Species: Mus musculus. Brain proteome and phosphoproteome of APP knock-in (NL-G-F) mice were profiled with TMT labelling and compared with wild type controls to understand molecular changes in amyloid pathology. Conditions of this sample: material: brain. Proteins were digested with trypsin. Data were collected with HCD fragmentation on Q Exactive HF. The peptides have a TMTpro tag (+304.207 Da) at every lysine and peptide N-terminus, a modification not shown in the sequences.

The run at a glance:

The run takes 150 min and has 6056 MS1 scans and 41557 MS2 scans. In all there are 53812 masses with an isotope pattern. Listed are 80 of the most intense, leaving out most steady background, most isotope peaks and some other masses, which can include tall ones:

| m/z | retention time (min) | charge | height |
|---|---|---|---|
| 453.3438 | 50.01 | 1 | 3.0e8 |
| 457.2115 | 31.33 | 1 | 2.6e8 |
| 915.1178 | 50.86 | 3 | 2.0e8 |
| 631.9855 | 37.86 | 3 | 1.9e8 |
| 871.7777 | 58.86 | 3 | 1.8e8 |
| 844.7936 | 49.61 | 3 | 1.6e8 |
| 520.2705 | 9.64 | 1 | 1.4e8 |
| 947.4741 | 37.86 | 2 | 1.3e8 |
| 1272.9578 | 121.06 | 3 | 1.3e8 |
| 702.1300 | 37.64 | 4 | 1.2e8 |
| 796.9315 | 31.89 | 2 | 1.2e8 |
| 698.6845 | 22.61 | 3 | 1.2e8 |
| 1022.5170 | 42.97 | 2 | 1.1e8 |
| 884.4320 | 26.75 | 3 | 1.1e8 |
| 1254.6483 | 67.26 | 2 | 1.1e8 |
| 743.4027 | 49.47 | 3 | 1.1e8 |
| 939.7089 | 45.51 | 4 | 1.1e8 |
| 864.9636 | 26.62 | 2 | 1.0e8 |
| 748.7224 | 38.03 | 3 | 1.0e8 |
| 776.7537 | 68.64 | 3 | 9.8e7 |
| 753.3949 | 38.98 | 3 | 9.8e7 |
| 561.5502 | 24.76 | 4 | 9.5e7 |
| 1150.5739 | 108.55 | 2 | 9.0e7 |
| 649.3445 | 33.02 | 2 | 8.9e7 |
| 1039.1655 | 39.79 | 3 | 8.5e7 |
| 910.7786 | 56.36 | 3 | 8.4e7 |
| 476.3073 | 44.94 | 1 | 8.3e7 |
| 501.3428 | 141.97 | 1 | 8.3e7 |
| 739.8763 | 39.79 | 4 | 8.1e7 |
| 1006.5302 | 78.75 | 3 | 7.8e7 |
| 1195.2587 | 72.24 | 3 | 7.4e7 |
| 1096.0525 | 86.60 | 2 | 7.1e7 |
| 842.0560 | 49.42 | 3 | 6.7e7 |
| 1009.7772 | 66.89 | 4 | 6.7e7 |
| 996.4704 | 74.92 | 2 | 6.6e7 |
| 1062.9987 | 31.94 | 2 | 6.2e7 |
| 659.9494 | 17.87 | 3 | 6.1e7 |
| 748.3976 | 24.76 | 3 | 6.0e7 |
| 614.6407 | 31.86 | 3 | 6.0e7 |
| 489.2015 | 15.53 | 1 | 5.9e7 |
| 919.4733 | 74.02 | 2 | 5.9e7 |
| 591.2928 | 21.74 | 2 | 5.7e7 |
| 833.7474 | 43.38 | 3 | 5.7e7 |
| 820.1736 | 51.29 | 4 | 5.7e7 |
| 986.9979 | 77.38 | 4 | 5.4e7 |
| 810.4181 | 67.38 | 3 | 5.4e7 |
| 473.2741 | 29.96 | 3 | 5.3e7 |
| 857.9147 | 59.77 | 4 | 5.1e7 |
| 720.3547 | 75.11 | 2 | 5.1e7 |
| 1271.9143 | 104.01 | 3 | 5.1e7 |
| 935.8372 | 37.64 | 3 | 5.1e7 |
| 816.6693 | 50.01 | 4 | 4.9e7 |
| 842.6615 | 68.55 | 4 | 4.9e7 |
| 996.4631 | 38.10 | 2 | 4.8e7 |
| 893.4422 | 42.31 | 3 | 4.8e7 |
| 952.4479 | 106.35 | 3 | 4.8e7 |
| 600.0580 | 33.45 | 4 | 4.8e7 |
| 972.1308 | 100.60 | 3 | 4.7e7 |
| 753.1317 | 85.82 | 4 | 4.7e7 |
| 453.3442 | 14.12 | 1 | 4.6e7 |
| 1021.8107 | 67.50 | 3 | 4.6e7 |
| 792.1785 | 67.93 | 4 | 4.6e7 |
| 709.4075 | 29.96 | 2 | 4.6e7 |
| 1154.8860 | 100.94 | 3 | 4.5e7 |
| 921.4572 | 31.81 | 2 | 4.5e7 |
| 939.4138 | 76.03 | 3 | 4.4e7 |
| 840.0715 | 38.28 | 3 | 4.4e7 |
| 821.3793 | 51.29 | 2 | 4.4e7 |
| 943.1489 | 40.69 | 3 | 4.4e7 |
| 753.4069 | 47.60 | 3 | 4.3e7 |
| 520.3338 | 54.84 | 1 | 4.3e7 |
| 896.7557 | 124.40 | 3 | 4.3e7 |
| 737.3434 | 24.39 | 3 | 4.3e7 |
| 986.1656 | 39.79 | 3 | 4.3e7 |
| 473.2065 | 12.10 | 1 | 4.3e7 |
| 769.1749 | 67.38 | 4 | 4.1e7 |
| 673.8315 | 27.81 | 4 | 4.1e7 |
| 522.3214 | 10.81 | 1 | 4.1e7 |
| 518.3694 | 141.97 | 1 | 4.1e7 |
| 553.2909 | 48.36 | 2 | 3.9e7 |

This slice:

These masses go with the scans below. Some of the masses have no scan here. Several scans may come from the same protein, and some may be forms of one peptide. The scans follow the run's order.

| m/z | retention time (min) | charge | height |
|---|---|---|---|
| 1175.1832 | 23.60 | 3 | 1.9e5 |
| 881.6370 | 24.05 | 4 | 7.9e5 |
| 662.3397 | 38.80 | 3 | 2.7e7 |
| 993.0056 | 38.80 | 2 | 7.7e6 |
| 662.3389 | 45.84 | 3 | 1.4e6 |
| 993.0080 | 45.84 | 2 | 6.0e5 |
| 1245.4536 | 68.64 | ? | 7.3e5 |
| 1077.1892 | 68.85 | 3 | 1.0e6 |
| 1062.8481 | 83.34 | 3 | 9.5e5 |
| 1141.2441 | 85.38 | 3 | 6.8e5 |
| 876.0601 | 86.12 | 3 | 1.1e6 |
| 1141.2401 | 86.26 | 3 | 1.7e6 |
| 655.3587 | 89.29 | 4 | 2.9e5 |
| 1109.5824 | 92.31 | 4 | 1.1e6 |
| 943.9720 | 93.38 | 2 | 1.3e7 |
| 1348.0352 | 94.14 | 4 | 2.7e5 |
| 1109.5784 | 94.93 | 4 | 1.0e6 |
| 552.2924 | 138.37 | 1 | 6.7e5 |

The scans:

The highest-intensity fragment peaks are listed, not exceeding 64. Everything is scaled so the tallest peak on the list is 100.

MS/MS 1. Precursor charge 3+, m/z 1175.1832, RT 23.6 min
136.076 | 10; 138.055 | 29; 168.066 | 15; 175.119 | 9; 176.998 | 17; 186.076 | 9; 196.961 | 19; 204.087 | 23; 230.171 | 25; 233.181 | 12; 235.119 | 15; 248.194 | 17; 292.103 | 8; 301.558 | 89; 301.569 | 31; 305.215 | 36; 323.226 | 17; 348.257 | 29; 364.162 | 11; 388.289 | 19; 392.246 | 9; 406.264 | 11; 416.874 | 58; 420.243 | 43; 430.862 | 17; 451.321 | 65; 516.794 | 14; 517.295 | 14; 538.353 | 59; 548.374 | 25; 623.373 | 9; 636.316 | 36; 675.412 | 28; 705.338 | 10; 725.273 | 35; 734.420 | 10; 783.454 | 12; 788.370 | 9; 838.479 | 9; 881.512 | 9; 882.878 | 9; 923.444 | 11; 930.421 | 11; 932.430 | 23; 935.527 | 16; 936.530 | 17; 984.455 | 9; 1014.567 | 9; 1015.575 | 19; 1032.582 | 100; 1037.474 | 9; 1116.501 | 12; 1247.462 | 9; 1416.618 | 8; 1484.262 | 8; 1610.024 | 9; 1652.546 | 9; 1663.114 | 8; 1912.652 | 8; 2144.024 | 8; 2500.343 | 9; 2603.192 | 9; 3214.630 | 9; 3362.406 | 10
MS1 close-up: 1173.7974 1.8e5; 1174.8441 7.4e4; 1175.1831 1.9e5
Call: DTDS[Phospho]TGSPDRDGM[Oxidation]QPS[Phospho]PHEPPYHSK at M+1
Probability correct: 30%
Alternatives: DTDSTGS[Phospho]PDRDGM[Oxidation]QPS[Phospho]PHEPPYHSK at M+1 [15%]; DTDST[Phospho]GSPDRDGM[Oxidation]QPS[Phospho]PHEPPYHSK at M+1 [15%]; DTDS[Phospho]TGS[Phospho]PDRDGM[Oxidation]QPSPHEPPYHSK at M+1 [15%]; another sequence or form [25%]
From: SH3-containing GRB2-like protein 3-interacting protein 1 (Sgip1, Q8VD37), if the peptide is right
Fragment annotation under the best match: 451.321 (y1+), 538.353 (y2+), 675.412 (y3+), 838.479 (y4+), 935.527 (y5+), 1032.582 (y6+), 516.794 (y6++), 420.243 (b1+), 636.316 (b3+), 1014.567 (y6-H2O+), 705.338 (b4-H3PO4+), 392.246 (a1+), 364.162 (int. PHE), 136.076 (immonium Y), 305.215 (whole tag), 517.295 (y6++ 13C), 936.530 (y5+ 13C), 1015.575 (y6-H2O+ 13C)

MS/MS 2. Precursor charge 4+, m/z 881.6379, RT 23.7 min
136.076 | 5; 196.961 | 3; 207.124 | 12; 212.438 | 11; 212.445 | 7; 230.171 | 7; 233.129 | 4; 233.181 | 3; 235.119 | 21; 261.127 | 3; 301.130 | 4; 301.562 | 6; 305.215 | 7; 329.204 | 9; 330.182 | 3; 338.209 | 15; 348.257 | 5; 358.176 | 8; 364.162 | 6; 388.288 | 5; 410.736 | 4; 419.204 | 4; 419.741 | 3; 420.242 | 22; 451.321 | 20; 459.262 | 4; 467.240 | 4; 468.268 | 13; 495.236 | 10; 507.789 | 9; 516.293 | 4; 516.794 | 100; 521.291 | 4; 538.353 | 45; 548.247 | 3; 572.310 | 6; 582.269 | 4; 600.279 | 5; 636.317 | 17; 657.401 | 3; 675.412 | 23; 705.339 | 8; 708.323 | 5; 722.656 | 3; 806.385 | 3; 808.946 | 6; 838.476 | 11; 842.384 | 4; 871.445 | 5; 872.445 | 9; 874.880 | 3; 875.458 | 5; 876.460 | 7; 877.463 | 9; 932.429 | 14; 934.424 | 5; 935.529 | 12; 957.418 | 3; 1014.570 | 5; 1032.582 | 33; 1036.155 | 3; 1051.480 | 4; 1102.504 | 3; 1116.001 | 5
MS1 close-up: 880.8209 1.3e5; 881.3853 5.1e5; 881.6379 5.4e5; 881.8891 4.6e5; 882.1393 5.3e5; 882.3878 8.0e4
Call: DTDS[Phospho]TGSPDRDGM[Oxidation]QPS[Phospho]PHEPPYHSK at M+1
Probability correct: 30%
Alternatives: DTDSTGS[Phospho]PDRDGM[Oxidation]QPS[Phospho]PHEPPYHSK at M+1 [25%]; DTDS[Phospho]TGS[Phospho]PDRDGM[Oxidation]QPSPHEPPYHSK at M+1 [25%]; DTDST[Phospho]GSPDRDGM[Oxidation]QPS[Phospho]PHEPPYHSK at M+1 [5%]; another sequence or form [15%]
From: SH3-containing GRB2-like protein 3-interacting protein 1 (Sgip1, Q8VD37)
Fragment annotation under the best match: 451.321 (y1+), 538.353 (y2+), 675.412 (y3+), 338.209 (y3++), 838.476 (y4+), 419.741 (y4++), 935.529 (y5+), 468.268 (y5++), 1032.582 (y6+), 516.794 (y6++), 420.242 (b1+), 521.291 (b2+), 636.317 (b3+), 657.401 (y3-H2O+), 329.204 (y3-H2O++), 410.736 (y4-H2O++), 459.262 (y5-H2O++), 1014.570 (y6-H2O+), 507.789 (y6-H2O++), 572.310 (y7-H2O++), 705.339 (b4-H3PO4+), 806.385 (b5-H3PO4+), 207.124 (int. PH-CO), 235.119 (int. PH), 301.130 (int. YH), 358.176 (int. PPY), 364.162 (int. PHE), 495.236 (int. PPYH), 582.269 (int. PPYHS), 136.076 (immonium Y), 305.215 (whole tag)

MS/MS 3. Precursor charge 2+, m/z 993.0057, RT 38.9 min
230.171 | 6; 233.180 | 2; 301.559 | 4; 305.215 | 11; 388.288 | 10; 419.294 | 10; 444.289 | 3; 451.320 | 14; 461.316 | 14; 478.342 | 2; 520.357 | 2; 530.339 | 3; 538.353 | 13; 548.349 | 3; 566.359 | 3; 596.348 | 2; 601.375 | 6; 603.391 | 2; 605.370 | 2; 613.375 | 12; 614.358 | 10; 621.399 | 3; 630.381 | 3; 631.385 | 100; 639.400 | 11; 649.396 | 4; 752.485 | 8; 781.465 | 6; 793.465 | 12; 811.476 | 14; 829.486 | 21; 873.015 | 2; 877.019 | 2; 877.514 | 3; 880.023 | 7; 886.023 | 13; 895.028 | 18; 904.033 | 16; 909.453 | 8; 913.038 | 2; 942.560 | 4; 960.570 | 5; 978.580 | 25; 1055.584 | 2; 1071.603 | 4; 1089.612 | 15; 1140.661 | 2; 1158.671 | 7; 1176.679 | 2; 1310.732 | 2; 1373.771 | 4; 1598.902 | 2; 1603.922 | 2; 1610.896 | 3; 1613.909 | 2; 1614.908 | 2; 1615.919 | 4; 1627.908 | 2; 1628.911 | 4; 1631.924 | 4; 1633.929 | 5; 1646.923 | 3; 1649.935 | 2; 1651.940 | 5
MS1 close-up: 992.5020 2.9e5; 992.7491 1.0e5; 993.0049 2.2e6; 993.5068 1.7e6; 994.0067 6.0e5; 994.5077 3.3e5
Call: RST[Phospho]PT[Phospho]PELTSK
Probability correct: 98%
From: SH3-containing GRB2-like protein 3-interacting protein 1 (Sgip1, Q8VD37)
Fragment annotation: 451.320 (y1+), 538.353 (y2+), 639.400 (y3+), 752.485 (y4+), 978.580 (y6+), 461.316 (b1+), 548.349 (b2+), 960.570 (y6-H2O+), 1158.671 (y8-H3PO4+), 530.339 (b2-H2O+), 631.385 (b3-H3PO4+), 909.453 (b5-H3PO4+), 520.357 (a2+), 305.215 (whole tag)

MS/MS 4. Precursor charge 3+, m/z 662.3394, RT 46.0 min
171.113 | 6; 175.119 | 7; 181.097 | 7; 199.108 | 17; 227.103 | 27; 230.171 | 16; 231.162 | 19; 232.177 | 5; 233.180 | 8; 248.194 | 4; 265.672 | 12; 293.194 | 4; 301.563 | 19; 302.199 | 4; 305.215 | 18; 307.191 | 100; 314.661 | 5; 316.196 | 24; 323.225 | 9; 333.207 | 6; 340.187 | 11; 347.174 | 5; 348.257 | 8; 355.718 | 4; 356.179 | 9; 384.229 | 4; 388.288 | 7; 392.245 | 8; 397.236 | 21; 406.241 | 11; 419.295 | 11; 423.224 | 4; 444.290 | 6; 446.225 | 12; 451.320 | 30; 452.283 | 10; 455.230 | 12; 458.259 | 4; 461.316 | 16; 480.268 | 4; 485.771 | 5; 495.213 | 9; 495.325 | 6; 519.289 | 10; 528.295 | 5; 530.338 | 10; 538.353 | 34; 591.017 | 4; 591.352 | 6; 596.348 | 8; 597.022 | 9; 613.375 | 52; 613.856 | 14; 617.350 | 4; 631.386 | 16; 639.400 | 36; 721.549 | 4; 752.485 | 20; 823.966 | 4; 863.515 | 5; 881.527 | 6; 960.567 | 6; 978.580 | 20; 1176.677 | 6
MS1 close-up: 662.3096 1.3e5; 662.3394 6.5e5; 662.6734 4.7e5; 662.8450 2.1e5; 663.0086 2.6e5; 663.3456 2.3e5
Same neutral mass as scan 3, at another charge, but 7 min later. A modification may sit on another residue here, which would move the fragments between the two sites. The peaks in common include scan 3's b1+, y1+, y2+, y3+, y4+ and y6+.
Call: RS[Phospho]TPT[Phospho]PELTSK
Probability correct: 90%
Alternatives: RS[Phospho]T[Phospho]PTPELTSK [5%]; RST[Phospho]PT[Phospho]PELTSK [5%]
From: SH3-containing GRB2-like protein 3-interacting protein 1 (Sgip1, Q8VD37)
Fragment annotation under the best match: 451.320 (y1+), 538.353 (y2+), 639.400 (y3+), 752.485 (y4+), 881.527 (y5+), 978.580 (y6+), 461.316 (b1+), 231.162 (b1++), 314.661 (b2++), 863.515 (y5-H2O+), 960.567 (y6-H2O+), 530.338 (b2-H3PO4+), 265.672 (b2-H3PO4++), 631.386 (b3-H3PO4+), 316.196 (b3-H3PO4++), 356.179 (b3-H2O++), 455.230 (b5-H3PO4++), 495.213 (b5-H2O++), 340.187 (int. PEL), 305.215 (whole tag)

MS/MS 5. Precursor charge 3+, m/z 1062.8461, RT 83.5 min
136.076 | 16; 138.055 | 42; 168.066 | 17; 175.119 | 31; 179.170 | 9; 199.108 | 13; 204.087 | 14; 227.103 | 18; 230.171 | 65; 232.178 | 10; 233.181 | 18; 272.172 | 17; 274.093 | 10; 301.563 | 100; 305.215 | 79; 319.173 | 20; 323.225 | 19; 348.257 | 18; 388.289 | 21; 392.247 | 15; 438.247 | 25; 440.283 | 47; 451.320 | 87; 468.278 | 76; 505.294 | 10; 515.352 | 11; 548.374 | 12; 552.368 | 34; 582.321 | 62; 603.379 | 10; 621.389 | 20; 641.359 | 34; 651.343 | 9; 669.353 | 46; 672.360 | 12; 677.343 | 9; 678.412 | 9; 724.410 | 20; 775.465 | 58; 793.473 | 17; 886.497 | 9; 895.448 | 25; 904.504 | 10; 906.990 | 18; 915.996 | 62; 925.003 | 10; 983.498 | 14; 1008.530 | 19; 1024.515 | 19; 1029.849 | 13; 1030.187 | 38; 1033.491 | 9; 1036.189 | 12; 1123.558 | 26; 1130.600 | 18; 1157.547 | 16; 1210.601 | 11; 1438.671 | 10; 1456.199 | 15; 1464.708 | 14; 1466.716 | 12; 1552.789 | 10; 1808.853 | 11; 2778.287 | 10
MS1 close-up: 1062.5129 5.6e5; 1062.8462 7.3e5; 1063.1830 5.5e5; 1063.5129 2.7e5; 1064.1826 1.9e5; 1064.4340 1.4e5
Call: YNSPELDEEGYSIRPEEPGS[Phospho]TK at M+1
Probability correct: 95%
From: SH3-containing GRB2-like protein 3-interacting protein 1 (Sgip1, Q8VD37)
Fragment annotation: 451.320 (y1+), 552.368 (y2+), 468.278 (b1+), 582.321 (b2+), 669.353 (b3+), 895.448 (b5+), 1008.530 (b6+), 1123.558 (b7+), 1438.671 (b10+), 621.389 (y3-H3PO4+), 678.412 (y4-H3PO4+), 775.465 (y5-H3PO4+), 904.504 (y6-H3PO4+), 1130.600 (y8-H3PO4+), 651.343 (b3-H2O+), 440.283 (a1+), 641.359 (a3+), 1029.849 (p-H3PO4+++), 136.076 (immonium Y), 305.215 (whole tag), 1030.187 (p-H3PO4+++ 13C)

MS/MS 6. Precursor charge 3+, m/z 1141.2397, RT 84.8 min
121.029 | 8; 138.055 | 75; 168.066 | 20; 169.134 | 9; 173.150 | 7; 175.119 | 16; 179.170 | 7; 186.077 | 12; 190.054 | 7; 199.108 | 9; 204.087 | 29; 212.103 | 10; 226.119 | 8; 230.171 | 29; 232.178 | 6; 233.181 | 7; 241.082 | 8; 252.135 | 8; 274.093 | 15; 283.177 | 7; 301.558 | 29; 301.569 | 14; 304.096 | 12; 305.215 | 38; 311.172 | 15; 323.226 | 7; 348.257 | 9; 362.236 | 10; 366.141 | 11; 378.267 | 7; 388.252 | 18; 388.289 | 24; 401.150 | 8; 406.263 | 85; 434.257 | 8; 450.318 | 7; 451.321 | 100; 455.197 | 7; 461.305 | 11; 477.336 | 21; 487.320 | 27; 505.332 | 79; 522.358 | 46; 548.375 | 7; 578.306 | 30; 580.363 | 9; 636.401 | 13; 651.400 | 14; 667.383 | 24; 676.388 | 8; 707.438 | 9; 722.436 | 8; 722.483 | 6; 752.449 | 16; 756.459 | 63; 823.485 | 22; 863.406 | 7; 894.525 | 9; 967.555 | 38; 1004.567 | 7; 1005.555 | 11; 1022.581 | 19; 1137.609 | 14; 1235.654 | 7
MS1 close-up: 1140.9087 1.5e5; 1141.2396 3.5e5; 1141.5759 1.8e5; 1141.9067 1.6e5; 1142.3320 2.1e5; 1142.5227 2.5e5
Call: TVPAT[Phospho]PPRTGSPLTVAT[Phospho]GNDQAATEAK at M+2
Probability correct: 35%
Alternatives: TVPAT[Phospho]PPRTGSPLT[Phospho]VATGNDQAATEAK at M+2 [30%]; TVPAT[Phospho]PPRTGS[Phospho]PLTVATGNDQAATEAK at M+2 [10%]; TVPATPPRTGS[Phospho]PLTVAT[Phospho]GNDQAATEAK at M+2 [5%]; another sequence or form [20%]
From: SH3-containing GRB2-like protein 3-interacting protein 1 (Sgip1, Q8VD37), if the peptide is right
Fragment annotation under the best match: 451.321 (y1+), 522.358 (y2+), 651.400 (y3+), 752.449 (y4+), 823.485 (y5+), 894.525 (y6+), 1022.581 (y7+), 1137.609 (y8+), 406.263 (b1+), 505.332 (b2+), 1004.567 (y7-H2O+), 1005.555 (y7-NH3+), 487.320 (b2-H2O+), 756.459 (b5-H3PO4+), 676.388 (b11-H3PO4++), 378.267 (a1+), 477.336 (a2+), 305.215 (whole tag)

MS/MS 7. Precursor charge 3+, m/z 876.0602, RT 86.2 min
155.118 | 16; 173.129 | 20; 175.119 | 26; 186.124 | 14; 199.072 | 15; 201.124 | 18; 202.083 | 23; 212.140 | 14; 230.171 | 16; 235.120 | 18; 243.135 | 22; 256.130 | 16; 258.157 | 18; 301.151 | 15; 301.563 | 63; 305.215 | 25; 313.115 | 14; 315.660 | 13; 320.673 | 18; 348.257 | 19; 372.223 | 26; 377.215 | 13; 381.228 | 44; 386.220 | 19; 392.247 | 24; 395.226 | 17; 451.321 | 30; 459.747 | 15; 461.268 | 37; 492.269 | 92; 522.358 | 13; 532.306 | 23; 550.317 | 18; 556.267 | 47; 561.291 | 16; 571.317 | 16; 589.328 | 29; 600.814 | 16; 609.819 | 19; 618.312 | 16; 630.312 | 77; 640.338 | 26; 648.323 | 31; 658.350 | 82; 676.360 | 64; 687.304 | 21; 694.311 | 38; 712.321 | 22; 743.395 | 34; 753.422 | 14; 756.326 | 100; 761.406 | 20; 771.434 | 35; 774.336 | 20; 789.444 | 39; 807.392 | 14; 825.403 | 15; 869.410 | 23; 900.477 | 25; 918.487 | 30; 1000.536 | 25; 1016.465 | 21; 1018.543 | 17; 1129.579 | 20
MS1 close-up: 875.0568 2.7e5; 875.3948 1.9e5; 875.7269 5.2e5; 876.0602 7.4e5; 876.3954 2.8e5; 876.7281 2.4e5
Call: SS[Phospho]AGSLESNVEGSIISS[Phospho]PHM[Oxidation]R at M+1
Probability correct: 75%
Alternatives: SS[Phospho]AGSLESNVEGSIIS[Phospho]SPHM[Oxidation]R at M+1 [10%]; S[Phospho]SAGSLESNVEGSIISS[Phospho]PHM[Oxidation]R at M+1 [5%]
From: IQ motif and Sec7 domain 1 (Iqsec1, E9PUA3)
Fragment annotation under the best match: 175.119 (y1+), 556.267 (y4+), 392.247 (b1+), 687.304 (b4+), 774.336 (b5+), 1016.465 (b7+), 258.157 (y2-CH4SO+), 492.269 (y4-CH4SO+), 712.321 (y6-H3PO4+), 825.403 (y7-H3PO4+), 461.268 (b2-H3PO4+), 532.306 (b3-H3PO4+), 589.328 (b4-H3PO4+), 676.360 (b5-H3PO4+), 756.326 (b5-H2O+), 789.444 (b6-H3PO4+), 869.410 (b6-H2O+), 918.487 (b7-H3PO4+), 301.151 (int. SNV), 305.215 (whole tag)

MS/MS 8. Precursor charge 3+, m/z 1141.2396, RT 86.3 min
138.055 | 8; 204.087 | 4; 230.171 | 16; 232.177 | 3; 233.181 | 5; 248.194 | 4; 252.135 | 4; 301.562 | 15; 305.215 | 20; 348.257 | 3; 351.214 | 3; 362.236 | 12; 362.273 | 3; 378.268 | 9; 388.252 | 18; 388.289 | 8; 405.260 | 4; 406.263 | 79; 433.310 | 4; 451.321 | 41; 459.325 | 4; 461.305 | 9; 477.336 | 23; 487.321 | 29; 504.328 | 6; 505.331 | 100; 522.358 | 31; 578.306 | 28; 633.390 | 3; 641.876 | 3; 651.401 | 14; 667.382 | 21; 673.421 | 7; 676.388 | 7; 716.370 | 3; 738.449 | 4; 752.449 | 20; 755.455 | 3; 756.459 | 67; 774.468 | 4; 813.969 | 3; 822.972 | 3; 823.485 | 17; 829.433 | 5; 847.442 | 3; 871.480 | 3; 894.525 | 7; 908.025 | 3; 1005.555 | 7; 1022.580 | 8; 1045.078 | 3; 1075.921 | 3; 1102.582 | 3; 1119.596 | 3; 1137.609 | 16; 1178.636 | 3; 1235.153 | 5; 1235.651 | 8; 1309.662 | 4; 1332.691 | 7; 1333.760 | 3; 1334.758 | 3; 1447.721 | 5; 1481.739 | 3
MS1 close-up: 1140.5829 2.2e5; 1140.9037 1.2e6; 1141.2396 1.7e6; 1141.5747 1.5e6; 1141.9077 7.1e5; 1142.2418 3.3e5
Call: TVPATPPRTGS[Phospho]PLT[Phospho]VATGN[Deamidated]DQAATEAK at M+1
Probability correct: 90%
From: SH3-containing GRB2-like protein 3-interacting protein 1 (Sgip1, Q8VD37)
Fragment annotation: 451.321 (y1+), 522.358 (y2+), 651.401 (y3+), 752.449 (y4+), 823.485 (y5+), 894.525 (y6+), 1022.580 (y7+), 1137.609 (y8+), 1309.662 (y10+), 1481.739 (y12+), 406.263 (b1+), 505.331 (b2+), 673.421 (b4+), 774.468 (b5+), 641.876 (b10++), 433.310 (y1-H2O+), 633.390 (y3-H2O+), 1005.555 (y7-NH3+), 1119.596 (y8-H2O+), 487.321 (b2-H2O+), 756.459 (b5-H2O+), 676.388 (b11-H3PO4++), 716.370 (b11-H2O++), 378.268 (a1+), 477.336 (a2+), 351.214 (int. PPR), 305.215 (whole tag)

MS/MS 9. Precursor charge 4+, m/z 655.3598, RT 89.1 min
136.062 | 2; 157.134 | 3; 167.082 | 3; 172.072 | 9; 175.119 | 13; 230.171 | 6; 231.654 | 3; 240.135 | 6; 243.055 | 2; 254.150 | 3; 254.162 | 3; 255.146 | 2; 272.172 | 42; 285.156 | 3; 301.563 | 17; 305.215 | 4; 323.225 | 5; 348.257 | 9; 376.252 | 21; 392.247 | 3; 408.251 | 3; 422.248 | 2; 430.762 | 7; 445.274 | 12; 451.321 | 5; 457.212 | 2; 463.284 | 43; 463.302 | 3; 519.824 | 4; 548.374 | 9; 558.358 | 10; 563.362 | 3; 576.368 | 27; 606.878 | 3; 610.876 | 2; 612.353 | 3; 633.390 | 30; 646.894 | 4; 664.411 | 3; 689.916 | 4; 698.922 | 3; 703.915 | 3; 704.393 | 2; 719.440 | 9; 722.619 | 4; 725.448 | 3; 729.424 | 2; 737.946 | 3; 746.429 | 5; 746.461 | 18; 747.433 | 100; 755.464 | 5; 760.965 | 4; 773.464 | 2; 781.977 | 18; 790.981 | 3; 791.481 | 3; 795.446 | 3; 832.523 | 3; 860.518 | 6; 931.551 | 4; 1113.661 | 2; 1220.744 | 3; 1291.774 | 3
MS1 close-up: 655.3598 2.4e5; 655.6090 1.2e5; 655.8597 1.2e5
Call: ASIGNIALS[Phospho]PSPVRKS[Phospho]PR
Probability correct: 95%
From: SH3-containing GRB2-like protein 3-interacting protein 1 (Sgip1, Q8VD37)
Fragment annotation: 175.119 (y1+), 272.172 (y2+), 612.353 (y7++), 704.393 (y9++), 376.252 (b1+), 463.284 (b2+), 576.368 (b3+), 633.390 (b4+), 747.433 (b5+), 860.518 (b6+), 931.551 (b7+), 254.162 (y2-H2O+), 255.146 (y2-NH3+), 563.362 (y7-H3PO4++), 606.878 (y8-H3PO4++), 795.446 (y11-H3PO4++), 445.274 (b2-H2O+), 558.358 (b3-H2O+), 729.424 (b5-H2O+), 1113.661 (b9-H3PO4+), 348.257 (a1+), 548.374 (a3+), 719.440 (a5+), 832.523 (a6+), 172.072 (int. GN), 285.156 (int. IGN), 305.215 (whole tag)

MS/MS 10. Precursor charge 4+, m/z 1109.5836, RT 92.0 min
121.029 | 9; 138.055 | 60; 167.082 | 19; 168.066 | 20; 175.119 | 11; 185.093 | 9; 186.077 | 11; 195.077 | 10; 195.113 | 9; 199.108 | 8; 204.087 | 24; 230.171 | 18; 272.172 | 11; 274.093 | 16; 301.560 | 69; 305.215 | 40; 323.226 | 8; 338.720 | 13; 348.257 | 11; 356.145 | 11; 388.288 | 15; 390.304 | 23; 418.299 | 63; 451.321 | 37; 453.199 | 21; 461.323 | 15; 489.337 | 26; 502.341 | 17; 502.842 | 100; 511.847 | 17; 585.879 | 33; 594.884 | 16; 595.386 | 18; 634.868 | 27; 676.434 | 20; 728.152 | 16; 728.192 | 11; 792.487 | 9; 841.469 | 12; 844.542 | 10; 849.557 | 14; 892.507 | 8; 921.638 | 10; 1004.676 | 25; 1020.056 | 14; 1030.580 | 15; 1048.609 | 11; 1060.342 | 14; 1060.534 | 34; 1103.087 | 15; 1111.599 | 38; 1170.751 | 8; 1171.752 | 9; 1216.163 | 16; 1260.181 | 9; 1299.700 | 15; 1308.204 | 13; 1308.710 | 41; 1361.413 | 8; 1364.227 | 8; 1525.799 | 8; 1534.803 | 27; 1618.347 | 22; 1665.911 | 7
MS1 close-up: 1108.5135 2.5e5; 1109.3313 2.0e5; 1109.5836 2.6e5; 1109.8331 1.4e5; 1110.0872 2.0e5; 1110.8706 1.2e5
Call: IAKT[Phospho]PS[Phospho]PPEEPSPLPSPTASPNHTLAPASPAPVRPR at M+2
Probability correct: 45%
Alternatives: IAKT[Phospho]PSPPEEPS[Phospho]PLPSPTASPNHTLAPASPAPVRPR at M+2 [20%]; IAKTPS[Phospho]PPEEPS[Phospho]PLPSPTASPNHTLAPASPAPVRPR at M+2 [10%]; another sequence or form [25%]
From: Amphiphysin (Amph, Q7TQF7), if the peptide is right
Fragment annotation under the best match: 175.119 (y1+), 272.172 (y2+), 792.487 (y7+), 1216.163 (y24++), 1308.204 (y26++), 418.299 (b1+), 489.337 (b2+), 921.638 (b3+), 461.323 (b3++), 1030.580 (y10-NH3+), 1299.700 (y26-NH3++), 1364.227 (y27-NH3++), 1525.799 (y30-NH3++), 1004.676 (b4-H3PO4+), 502.842 (b4-H3PO4++), 634.868 (b6-H3PO4++), 390.304 (a1+), 356.145 (int. PEE), 453.199 (int. PPEE), 305.215 (whole tag), 1308.710 (y26++ 13C)

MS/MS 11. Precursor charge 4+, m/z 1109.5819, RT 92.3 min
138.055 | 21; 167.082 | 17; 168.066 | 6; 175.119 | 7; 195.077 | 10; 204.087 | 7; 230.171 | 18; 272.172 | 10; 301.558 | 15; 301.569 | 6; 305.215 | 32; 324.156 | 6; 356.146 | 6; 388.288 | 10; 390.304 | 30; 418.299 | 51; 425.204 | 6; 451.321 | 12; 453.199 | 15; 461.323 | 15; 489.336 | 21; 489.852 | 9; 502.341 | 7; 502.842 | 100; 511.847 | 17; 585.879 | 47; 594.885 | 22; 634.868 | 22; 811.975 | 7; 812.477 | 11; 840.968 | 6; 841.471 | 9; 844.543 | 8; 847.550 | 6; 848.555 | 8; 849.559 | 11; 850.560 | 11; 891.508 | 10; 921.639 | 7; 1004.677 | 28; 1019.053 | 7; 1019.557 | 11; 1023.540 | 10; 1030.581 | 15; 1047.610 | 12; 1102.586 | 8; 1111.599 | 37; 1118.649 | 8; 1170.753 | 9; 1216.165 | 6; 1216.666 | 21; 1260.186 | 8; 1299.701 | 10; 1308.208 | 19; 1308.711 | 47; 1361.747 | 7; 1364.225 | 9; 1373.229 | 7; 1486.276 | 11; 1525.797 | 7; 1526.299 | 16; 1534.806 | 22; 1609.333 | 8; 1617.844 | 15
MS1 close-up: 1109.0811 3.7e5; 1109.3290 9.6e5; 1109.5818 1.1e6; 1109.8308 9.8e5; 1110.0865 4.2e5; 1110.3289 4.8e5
Call: IAKT[Phospho]PS[Phospho]PPEEPSPLPSPTASPNHTLAPASPAPVRPR at M+2
Probability correct: 60%
Alternatives: IAKTPS[Phospho]PPEEPS[Phospho]PLPSPTASPNHTLAPASPAPVRPR at M+2 [10%]; IAKT[Phospho]PSPPEEPS[Phospho]PLPSPTASPNHTLAPASPAPVRPR at M+2 [10%]; another sequence or form [20%]
From: Amphiphysin (Amph, Q7TQF7), if the peptide is right
Fragment annotation under the best match: 175.119 (y1+), 272.172 (y2+), 1047.610 (y10+), 1118.649 (y11+), 840.968 (y16++), 1019.053 (y20++), 1216.165 (y24++), 1308.208 (y26++), 418.299 (b1+), 489.336 (b2+), 921.639 (b3+), 461.323 (b3++), 1030.581 (y10-NH3+), 1102.586 (y22-NH3++), 1299.701 (y26-NH3++), 1364.225 (y27-NH3++), 1525.797 (y30-NH3++), 1004.677 (b4-H3PO4+), 502.842 (b4-H3PO4++), 634.868 (b6-H3PO4++), 1609.333 (b25-H3PO4++), 390.304 (a1+), 324.156 (int. PPE), 356.146 (int. PEE), 453.199 (int. PPEE), 305.215 (whole tag), 841.471 (y16++ 13C), 1019.557 (y20++ 13C), 1216.666 (y24++ 13C), 1308.711 (y26++ 13C), 1526.299 (y30-NH3++ 13C)

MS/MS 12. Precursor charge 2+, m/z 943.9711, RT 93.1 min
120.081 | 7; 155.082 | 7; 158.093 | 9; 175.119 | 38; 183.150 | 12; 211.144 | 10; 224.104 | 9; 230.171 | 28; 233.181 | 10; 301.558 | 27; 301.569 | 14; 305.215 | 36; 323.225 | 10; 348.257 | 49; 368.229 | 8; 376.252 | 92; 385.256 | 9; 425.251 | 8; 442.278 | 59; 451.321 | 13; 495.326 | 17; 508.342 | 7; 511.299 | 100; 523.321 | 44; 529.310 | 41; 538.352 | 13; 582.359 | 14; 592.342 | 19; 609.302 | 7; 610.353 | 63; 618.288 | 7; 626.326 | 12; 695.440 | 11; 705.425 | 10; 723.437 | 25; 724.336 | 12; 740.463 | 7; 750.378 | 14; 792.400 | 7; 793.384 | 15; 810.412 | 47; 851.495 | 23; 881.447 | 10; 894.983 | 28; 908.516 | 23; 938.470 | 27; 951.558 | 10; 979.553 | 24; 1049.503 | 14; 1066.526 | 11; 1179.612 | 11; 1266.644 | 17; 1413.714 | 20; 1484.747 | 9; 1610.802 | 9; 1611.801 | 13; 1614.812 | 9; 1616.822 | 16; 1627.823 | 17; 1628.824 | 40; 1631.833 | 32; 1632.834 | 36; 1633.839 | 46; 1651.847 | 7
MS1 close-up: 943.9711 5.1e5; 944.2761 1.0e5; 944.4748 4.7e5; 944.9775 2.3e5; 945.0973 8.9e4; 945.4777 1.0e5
Call: AFSIQGAPSDS[Phospho]GPLR
Probability correct: 60%
Alternatives: AFSIQGAPS[Phospho]DSGPLR [35%]
From: Amphiphysin (Amph, Q7TQF7)
Fragment annotation under the best match: 175.119 (y1+), 385.256 (y3+), 442.278 (y4+), 376.252 (b1+), 523.321 (b2+), 610.353 (b3+), 723.437 (b4+), 851.495 (b5+), 908.516 (b6+), 979.553 (b7+), 158.093 (y1-NH3+), 368.229 (y3-NH3+), 425.251 (y4-NH3+), 511.299 (y5-H3PO4+), 626.326 (y6-H3PO4+), 810.412 (y8-H3PO4+), 881.447 (y9-H3PO4+), 938.470 (y10-H3PO4+), 1066.526 (y11-H3PO4+), 1179.612 (y12-H3PO4+), 1266.644 (y13-H3PO4+), 1413.714 (y14-H3PO4+), 592.342 (b3-H2O+), 705.425 (b4-H2O+), 348.257 (a1+), 495.326 (a2+), 582.359 (a3+), 695.440 (a4+), 951.558 (a7+), 894.983 (p-H3PO4++), 155.082 (int. GP), 183.150 (int. PL-CO), 211.144 (int. PL), 120.081 (immonium F), 305.215 (whole tag)

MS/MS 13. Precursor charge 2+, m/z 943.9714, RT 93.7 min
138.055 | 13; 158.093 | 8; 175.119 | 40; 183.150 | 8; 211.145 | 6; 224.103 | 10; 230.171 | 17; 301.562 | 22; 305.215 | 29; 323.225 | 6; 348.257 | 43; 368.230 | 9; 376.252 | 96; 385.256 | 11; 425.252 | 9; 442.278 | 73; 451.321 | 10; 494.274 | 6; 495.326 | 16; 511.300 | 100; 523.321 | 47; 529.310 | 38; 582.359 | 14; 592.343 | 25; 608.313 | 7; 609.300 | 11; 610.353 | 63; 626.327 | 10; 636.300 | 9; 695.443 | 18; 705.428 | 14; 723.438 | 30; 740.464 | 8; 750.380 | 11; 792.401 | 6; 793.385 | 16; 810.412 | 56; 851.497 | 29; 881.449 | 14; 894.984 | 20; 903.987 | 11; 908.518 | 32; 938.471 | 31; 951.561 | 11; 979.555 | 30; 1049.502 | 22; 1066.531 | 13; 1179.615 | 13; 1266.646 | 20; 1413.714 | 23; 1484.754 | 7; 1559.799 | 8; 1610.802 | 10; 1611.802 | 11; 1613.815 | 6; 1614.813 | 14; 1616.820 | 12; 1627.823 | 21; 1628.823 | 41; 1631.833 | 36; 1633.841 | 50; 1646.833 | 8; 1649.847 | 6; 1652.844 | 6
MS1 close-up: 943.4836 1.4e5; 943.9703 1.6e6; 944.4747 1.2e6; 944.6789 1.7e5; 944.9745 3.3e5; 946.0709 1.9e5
Call: AFSIQGAPSDS[Phospho]GPLR
Probability correct: 60%
Alternatives: AFSIQGAPS[Phospho]DSGPLR [40%]
From: Amphiphysin (Amph, Q7TQF7)
Fragment annotation under the best match: 175.119 (y1+), 385.256 (y3+), 442.278 (y4+), 376.252 (b1+), 523.321 (b2+), 610.353 (b3+), 723.438 (b4+), 851.497 (b5+), 908.518 (b6+), 979.555 (b7+), 158.093 (y1-NH3+), 368.230 (y3-NH3+), 425.252 (y4-NH3+), 511.300 (y5-H3PO4+), 626.327 (y6-H3PO4+), 810.412 (y8-H3PO4+), 881.449 (y9-H3PO4+), 938.471 (y10-H3PO4+), 1066.531 (y11-H3PO4+), 1179.615 (y12-H3PO4+), 1266.646 (y13-H3PO4+), 1413.714 (y14-H3PO4+), 592.343 (b3-H2O+), 705.428 (b4-H2O+), 348.257 (a1+), 495.326 (a2+), 582.359 (a3+), 695.443 (a4+), 951.561 (a7+), 894.984 (p-H3PO4++), 183.150 (int. PL-CO), 211.145 (int. PL), 305.215 (whole tag)

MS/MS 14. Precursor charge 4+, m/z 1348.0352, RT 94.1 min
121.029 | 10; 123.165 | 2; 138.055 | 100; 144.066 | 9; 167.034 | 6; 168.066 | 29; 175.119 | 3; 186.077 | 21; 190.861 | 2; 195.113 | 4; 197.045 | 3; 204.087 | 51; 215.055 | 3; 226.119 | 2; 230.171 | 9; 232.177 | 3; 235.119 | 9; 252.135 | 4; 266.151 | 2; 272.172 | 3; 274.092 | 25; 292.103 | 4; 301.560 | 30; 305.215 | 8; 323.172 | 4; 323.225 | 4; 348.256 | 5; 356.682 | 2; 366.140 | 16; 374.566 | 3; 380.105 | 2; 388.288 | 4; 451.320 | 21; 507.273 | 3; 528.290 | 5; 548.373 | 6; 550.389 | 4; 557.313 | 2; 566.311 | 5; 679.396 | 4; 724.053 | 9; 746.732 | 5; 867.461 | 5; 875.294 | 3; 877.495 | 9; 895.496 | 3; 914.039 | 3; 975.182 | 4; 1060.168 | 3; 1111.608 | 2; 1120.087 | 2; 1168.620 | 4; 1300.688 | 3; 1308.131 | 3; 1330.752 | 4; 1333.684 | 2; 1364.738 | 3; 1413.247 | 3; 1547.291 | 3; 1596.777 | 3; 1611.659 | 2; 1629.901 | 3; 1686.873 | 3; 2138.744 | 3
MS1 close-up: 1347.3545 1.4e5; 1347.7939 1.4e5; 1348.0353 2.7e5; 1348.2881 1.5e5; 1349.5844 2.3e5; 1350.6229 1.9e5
Call: unknown

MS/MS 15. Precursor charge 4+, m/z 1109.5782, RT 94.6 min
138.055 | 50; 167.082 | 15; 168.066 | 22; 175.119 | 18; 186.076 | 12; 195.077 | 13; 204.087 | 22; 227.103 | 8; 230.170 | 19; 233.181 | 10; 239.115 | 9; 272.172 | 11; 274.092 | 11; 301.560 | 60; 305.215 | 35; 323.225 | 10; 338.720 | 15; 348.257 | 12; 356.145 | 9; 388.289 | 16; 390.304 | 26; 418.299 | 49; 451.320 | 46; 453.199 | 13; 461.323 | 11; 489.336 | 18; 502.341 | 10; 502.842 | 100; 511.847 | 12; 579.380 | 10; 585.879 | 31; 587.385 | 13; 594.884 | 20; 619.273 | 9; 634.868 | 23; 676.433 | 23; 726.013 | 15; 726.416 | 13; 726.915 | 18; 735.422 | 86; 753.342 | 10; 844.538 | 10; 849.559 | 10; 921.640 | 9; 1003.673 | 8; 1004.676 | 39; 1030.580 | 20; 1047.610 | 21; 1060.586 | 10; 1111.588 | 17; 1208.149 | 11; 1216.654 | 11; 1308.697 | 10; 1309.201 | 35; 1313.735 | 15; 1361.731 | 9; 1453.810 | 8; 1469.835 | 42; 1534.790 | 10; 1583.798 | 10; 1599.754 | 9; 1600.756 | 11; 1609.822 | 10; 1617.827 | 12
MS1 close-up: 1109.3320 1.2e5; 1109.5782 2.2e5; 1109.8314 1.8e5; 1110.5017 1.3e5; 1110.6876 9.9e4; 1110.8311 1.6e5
Call: IAKTPS[Phospho]PPEEPS[Phospho]PLPSPTASPN[Deamidated]HTLAPASPAPVRPR at M+1
Probability correct: 85%
Alternatives: another sequence or form [15%]
From: Amphiphysin (Amph, Q7TQF7)
Fragment annotation: 175.119 (y1+), 272.172 (y2+), 1047.610 (y10+), 1469.835 (y14+), 735.422 (y14++), 1111.588 (y22++), 1216.654 (y24++), 418.299 (b1+), 489.336 (b2+), 921.640 (b3+), 461.323 (b3++), 511.847 (b4++), 1030.580 (y10-NH3+), 726.416 (y14-H2O++), 726.915 (y14-NH3++), 1208.149 (y24-NH3++), 1004.676 (b4-H2O+), 502.842 (b4-H2O++), 594.884 (b6-H3PO4++), 634.868 (b6-H2O++), 390.304 (a1+), 227.103 (int. PE), 239.115 (int. HT), 356.145 (int. PEE), 453.199 (int. PPEE), 305.215 (whole tag)

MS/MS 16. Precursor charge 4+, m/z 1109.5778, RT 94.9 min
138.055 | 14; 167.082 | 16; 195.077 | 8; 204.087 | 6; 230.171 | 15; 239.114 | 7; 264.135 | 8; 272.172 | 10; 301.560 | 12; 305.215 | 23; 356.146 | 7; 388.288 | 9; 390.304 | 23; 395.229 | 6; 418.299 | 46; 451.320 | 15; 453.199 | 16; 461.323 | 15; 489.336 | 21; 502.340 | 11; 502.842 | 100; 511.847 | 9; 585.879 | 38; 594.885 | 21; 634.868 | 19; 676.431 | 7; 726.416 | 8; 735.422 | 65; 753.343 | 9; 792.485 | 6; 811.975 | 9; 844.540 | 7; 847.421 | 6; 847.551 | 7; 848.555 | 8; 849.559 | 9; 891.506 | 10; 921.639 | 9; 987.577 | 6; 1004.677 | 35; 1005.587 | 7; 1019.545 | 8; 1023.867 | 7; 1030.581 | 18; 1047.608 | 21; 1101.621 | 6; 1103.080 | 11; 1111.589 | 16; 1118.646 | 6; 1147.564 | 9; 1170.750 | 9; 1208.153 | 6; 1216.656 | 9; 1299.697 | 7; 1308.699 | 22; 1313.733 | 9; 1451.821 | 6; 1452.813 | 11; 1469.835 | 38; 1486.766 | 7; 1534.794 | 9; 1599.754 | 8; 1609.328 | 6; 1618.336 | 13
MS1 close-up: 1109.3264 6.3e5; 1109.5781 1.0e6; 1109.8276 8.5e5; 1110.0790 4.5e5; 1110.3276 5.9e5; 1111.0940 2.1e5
Call: IAKTPS[Phospho]PPEEPSPLPSPT[Phospho]ASPN[Deamidated]HTLAPASPAPVRPR at M+1
Probability correct: 40%
Alternatives: IAKT[Phospho]PS[Phospho]PPEEPSPLPSPTASPNHTLAPASPAPVRPR at M+2 [10%]; IAKT[Phospho]PSPPEEPS[Phospho]PLPSPTASPNHTLAPASPAPVRPR at M+2 [5%]; IAKT[Phospho]PSPPEEPSPLPS[Phospho]PTASPNHTLAPASPAPVRPR at M+2 [5%]; another sequence or form [40%]
From: Amphiphysin (Amph, Q7TQF7), if the peptide is right
Fragment annotation under the best match: 272.172 (y2+), 792.485 (y7+), 1047.608 (y10+), 1118.646 (y11+), 1469.835 (y14+), 735.422 (y14++), 418.299 (b1+), 489.336 (b2+), 921.639 (b3+), 461.323 (b3++), 511.847 (b4++), 1030.581 (y10-NH3+), 1101.621 (y11-NH3+), 1451.821 (y14-H2O+), 1452.813 (y14-NH3+), 726.416 (y14-H2O++), 1299.697 (y26-H3PO4++), 1004.677 (b4-H2O+), 502.842 (b4-H2O++), 594.885 (b6-H3PO4++), 634.868 (b6-H2O++), 390.304 (a1+), 239.114 (int. HT), 356.146 (int. PEE), 395.229 (int. PSPL), 453.199 (int. PPEE), 305.215 (whole tag)

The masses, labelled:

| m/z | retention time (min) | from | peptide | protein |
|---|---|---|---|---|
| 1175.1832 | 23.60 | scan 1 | DTDS[Phospho]TGSPDRDGM[Oxidation]QPS[Phospho]PHEPPYHSK at M+1 (only a guess) | Sgip1, if the peptide is right |
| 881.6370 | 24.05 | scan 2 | DTDS[Phospho]TGSPDRDGM[Oxidation]QPS[Phospho]PHEPPYHSK at M+1 (site uncertain) | Sgip1 |
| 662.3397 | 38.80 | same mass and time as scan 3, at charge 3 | RST[Phospho]PT[Phospho]PELTSK | Sgip1 |
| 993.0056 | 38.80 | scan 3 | RST[Phospho]PT[Phospho]PELTSK | Sgip1 |
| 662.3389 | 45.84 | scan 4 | RS[Phospho]TPT[Phospho]PELTSK (site uncertain) | Sgip1 |
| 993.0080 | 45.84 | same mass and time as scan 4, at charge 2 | RS[Phospho]TPT[Phospho]PELTSK (site uncertain) | Sgip1 |
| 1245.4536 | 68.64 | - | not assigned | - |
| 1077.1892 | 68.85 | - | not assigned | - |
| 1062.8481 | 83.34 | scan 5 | YNSPELDEEGYSIRPEEPGS[Phospho]TK at M+1 | Sgip1 |
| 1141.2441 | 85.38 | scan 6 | TVPAT[Phospho]PPRTGSPLTVAT[Phospho]GNDQAATEAK at M+2 (only a guess) | Sgip1, if the peptide is right |
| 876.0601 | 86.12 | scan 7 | SS[Phospho]AGSLESNVEGSIISS[Phospho]PHM[Oxidation]R at M+1 (site uncertain) | Iqsec1 |
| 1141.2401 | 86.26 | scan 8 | TVPATPPRTGS[Phospho]PLT[Phospho]VATGN[Deamidated]DQAATEAK at M+1 | Sgip1 |
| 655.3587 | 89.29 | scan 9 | ASIGNIALS[Phospho]PSPVRKS[Phospho]PR | Sgip1 |
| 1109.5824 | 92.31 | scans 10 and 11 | IAKT[Phospho]PS[Phospho]PPEEPSPLPSPTASPNHTLAPASPAPVRPR at M+2 (uncertain) | Amph, if the peptide is right |
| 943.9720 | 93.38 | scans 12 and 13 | AFSIQGAPSDS[Phospho]GPLR (site uncertain) | Amph |
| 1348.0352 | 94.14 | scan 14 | not assigned | - |
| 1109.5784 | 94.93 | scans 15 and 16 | IAKTPS[Phospho]PPEEPS[Phospho]PLPSPTASPN[Deamidated]HTLAPASPAPVRPR at M+1 | Amph |
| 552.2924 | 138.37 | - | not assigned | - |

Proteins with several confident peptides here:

- Scans 2, 3, 4, 5, 8 and 9: 5 peptides of SH3-containing GRB2-like protein 3-interacting protein 1 (Sgip1, Q8VD37). These scans cover residues 21-45, 76-97, 141-158, 178-188 and 255-281 of its 806 residues. Scans 1 and 6 may belong here too.
- Scans 12, 13 and 15: 2 peptides of Amphiphysin (Amph, Q7TQF7). These scans cover residues 242-292 of its 686 residues. Scans 10, 11 and 16 may belong here too.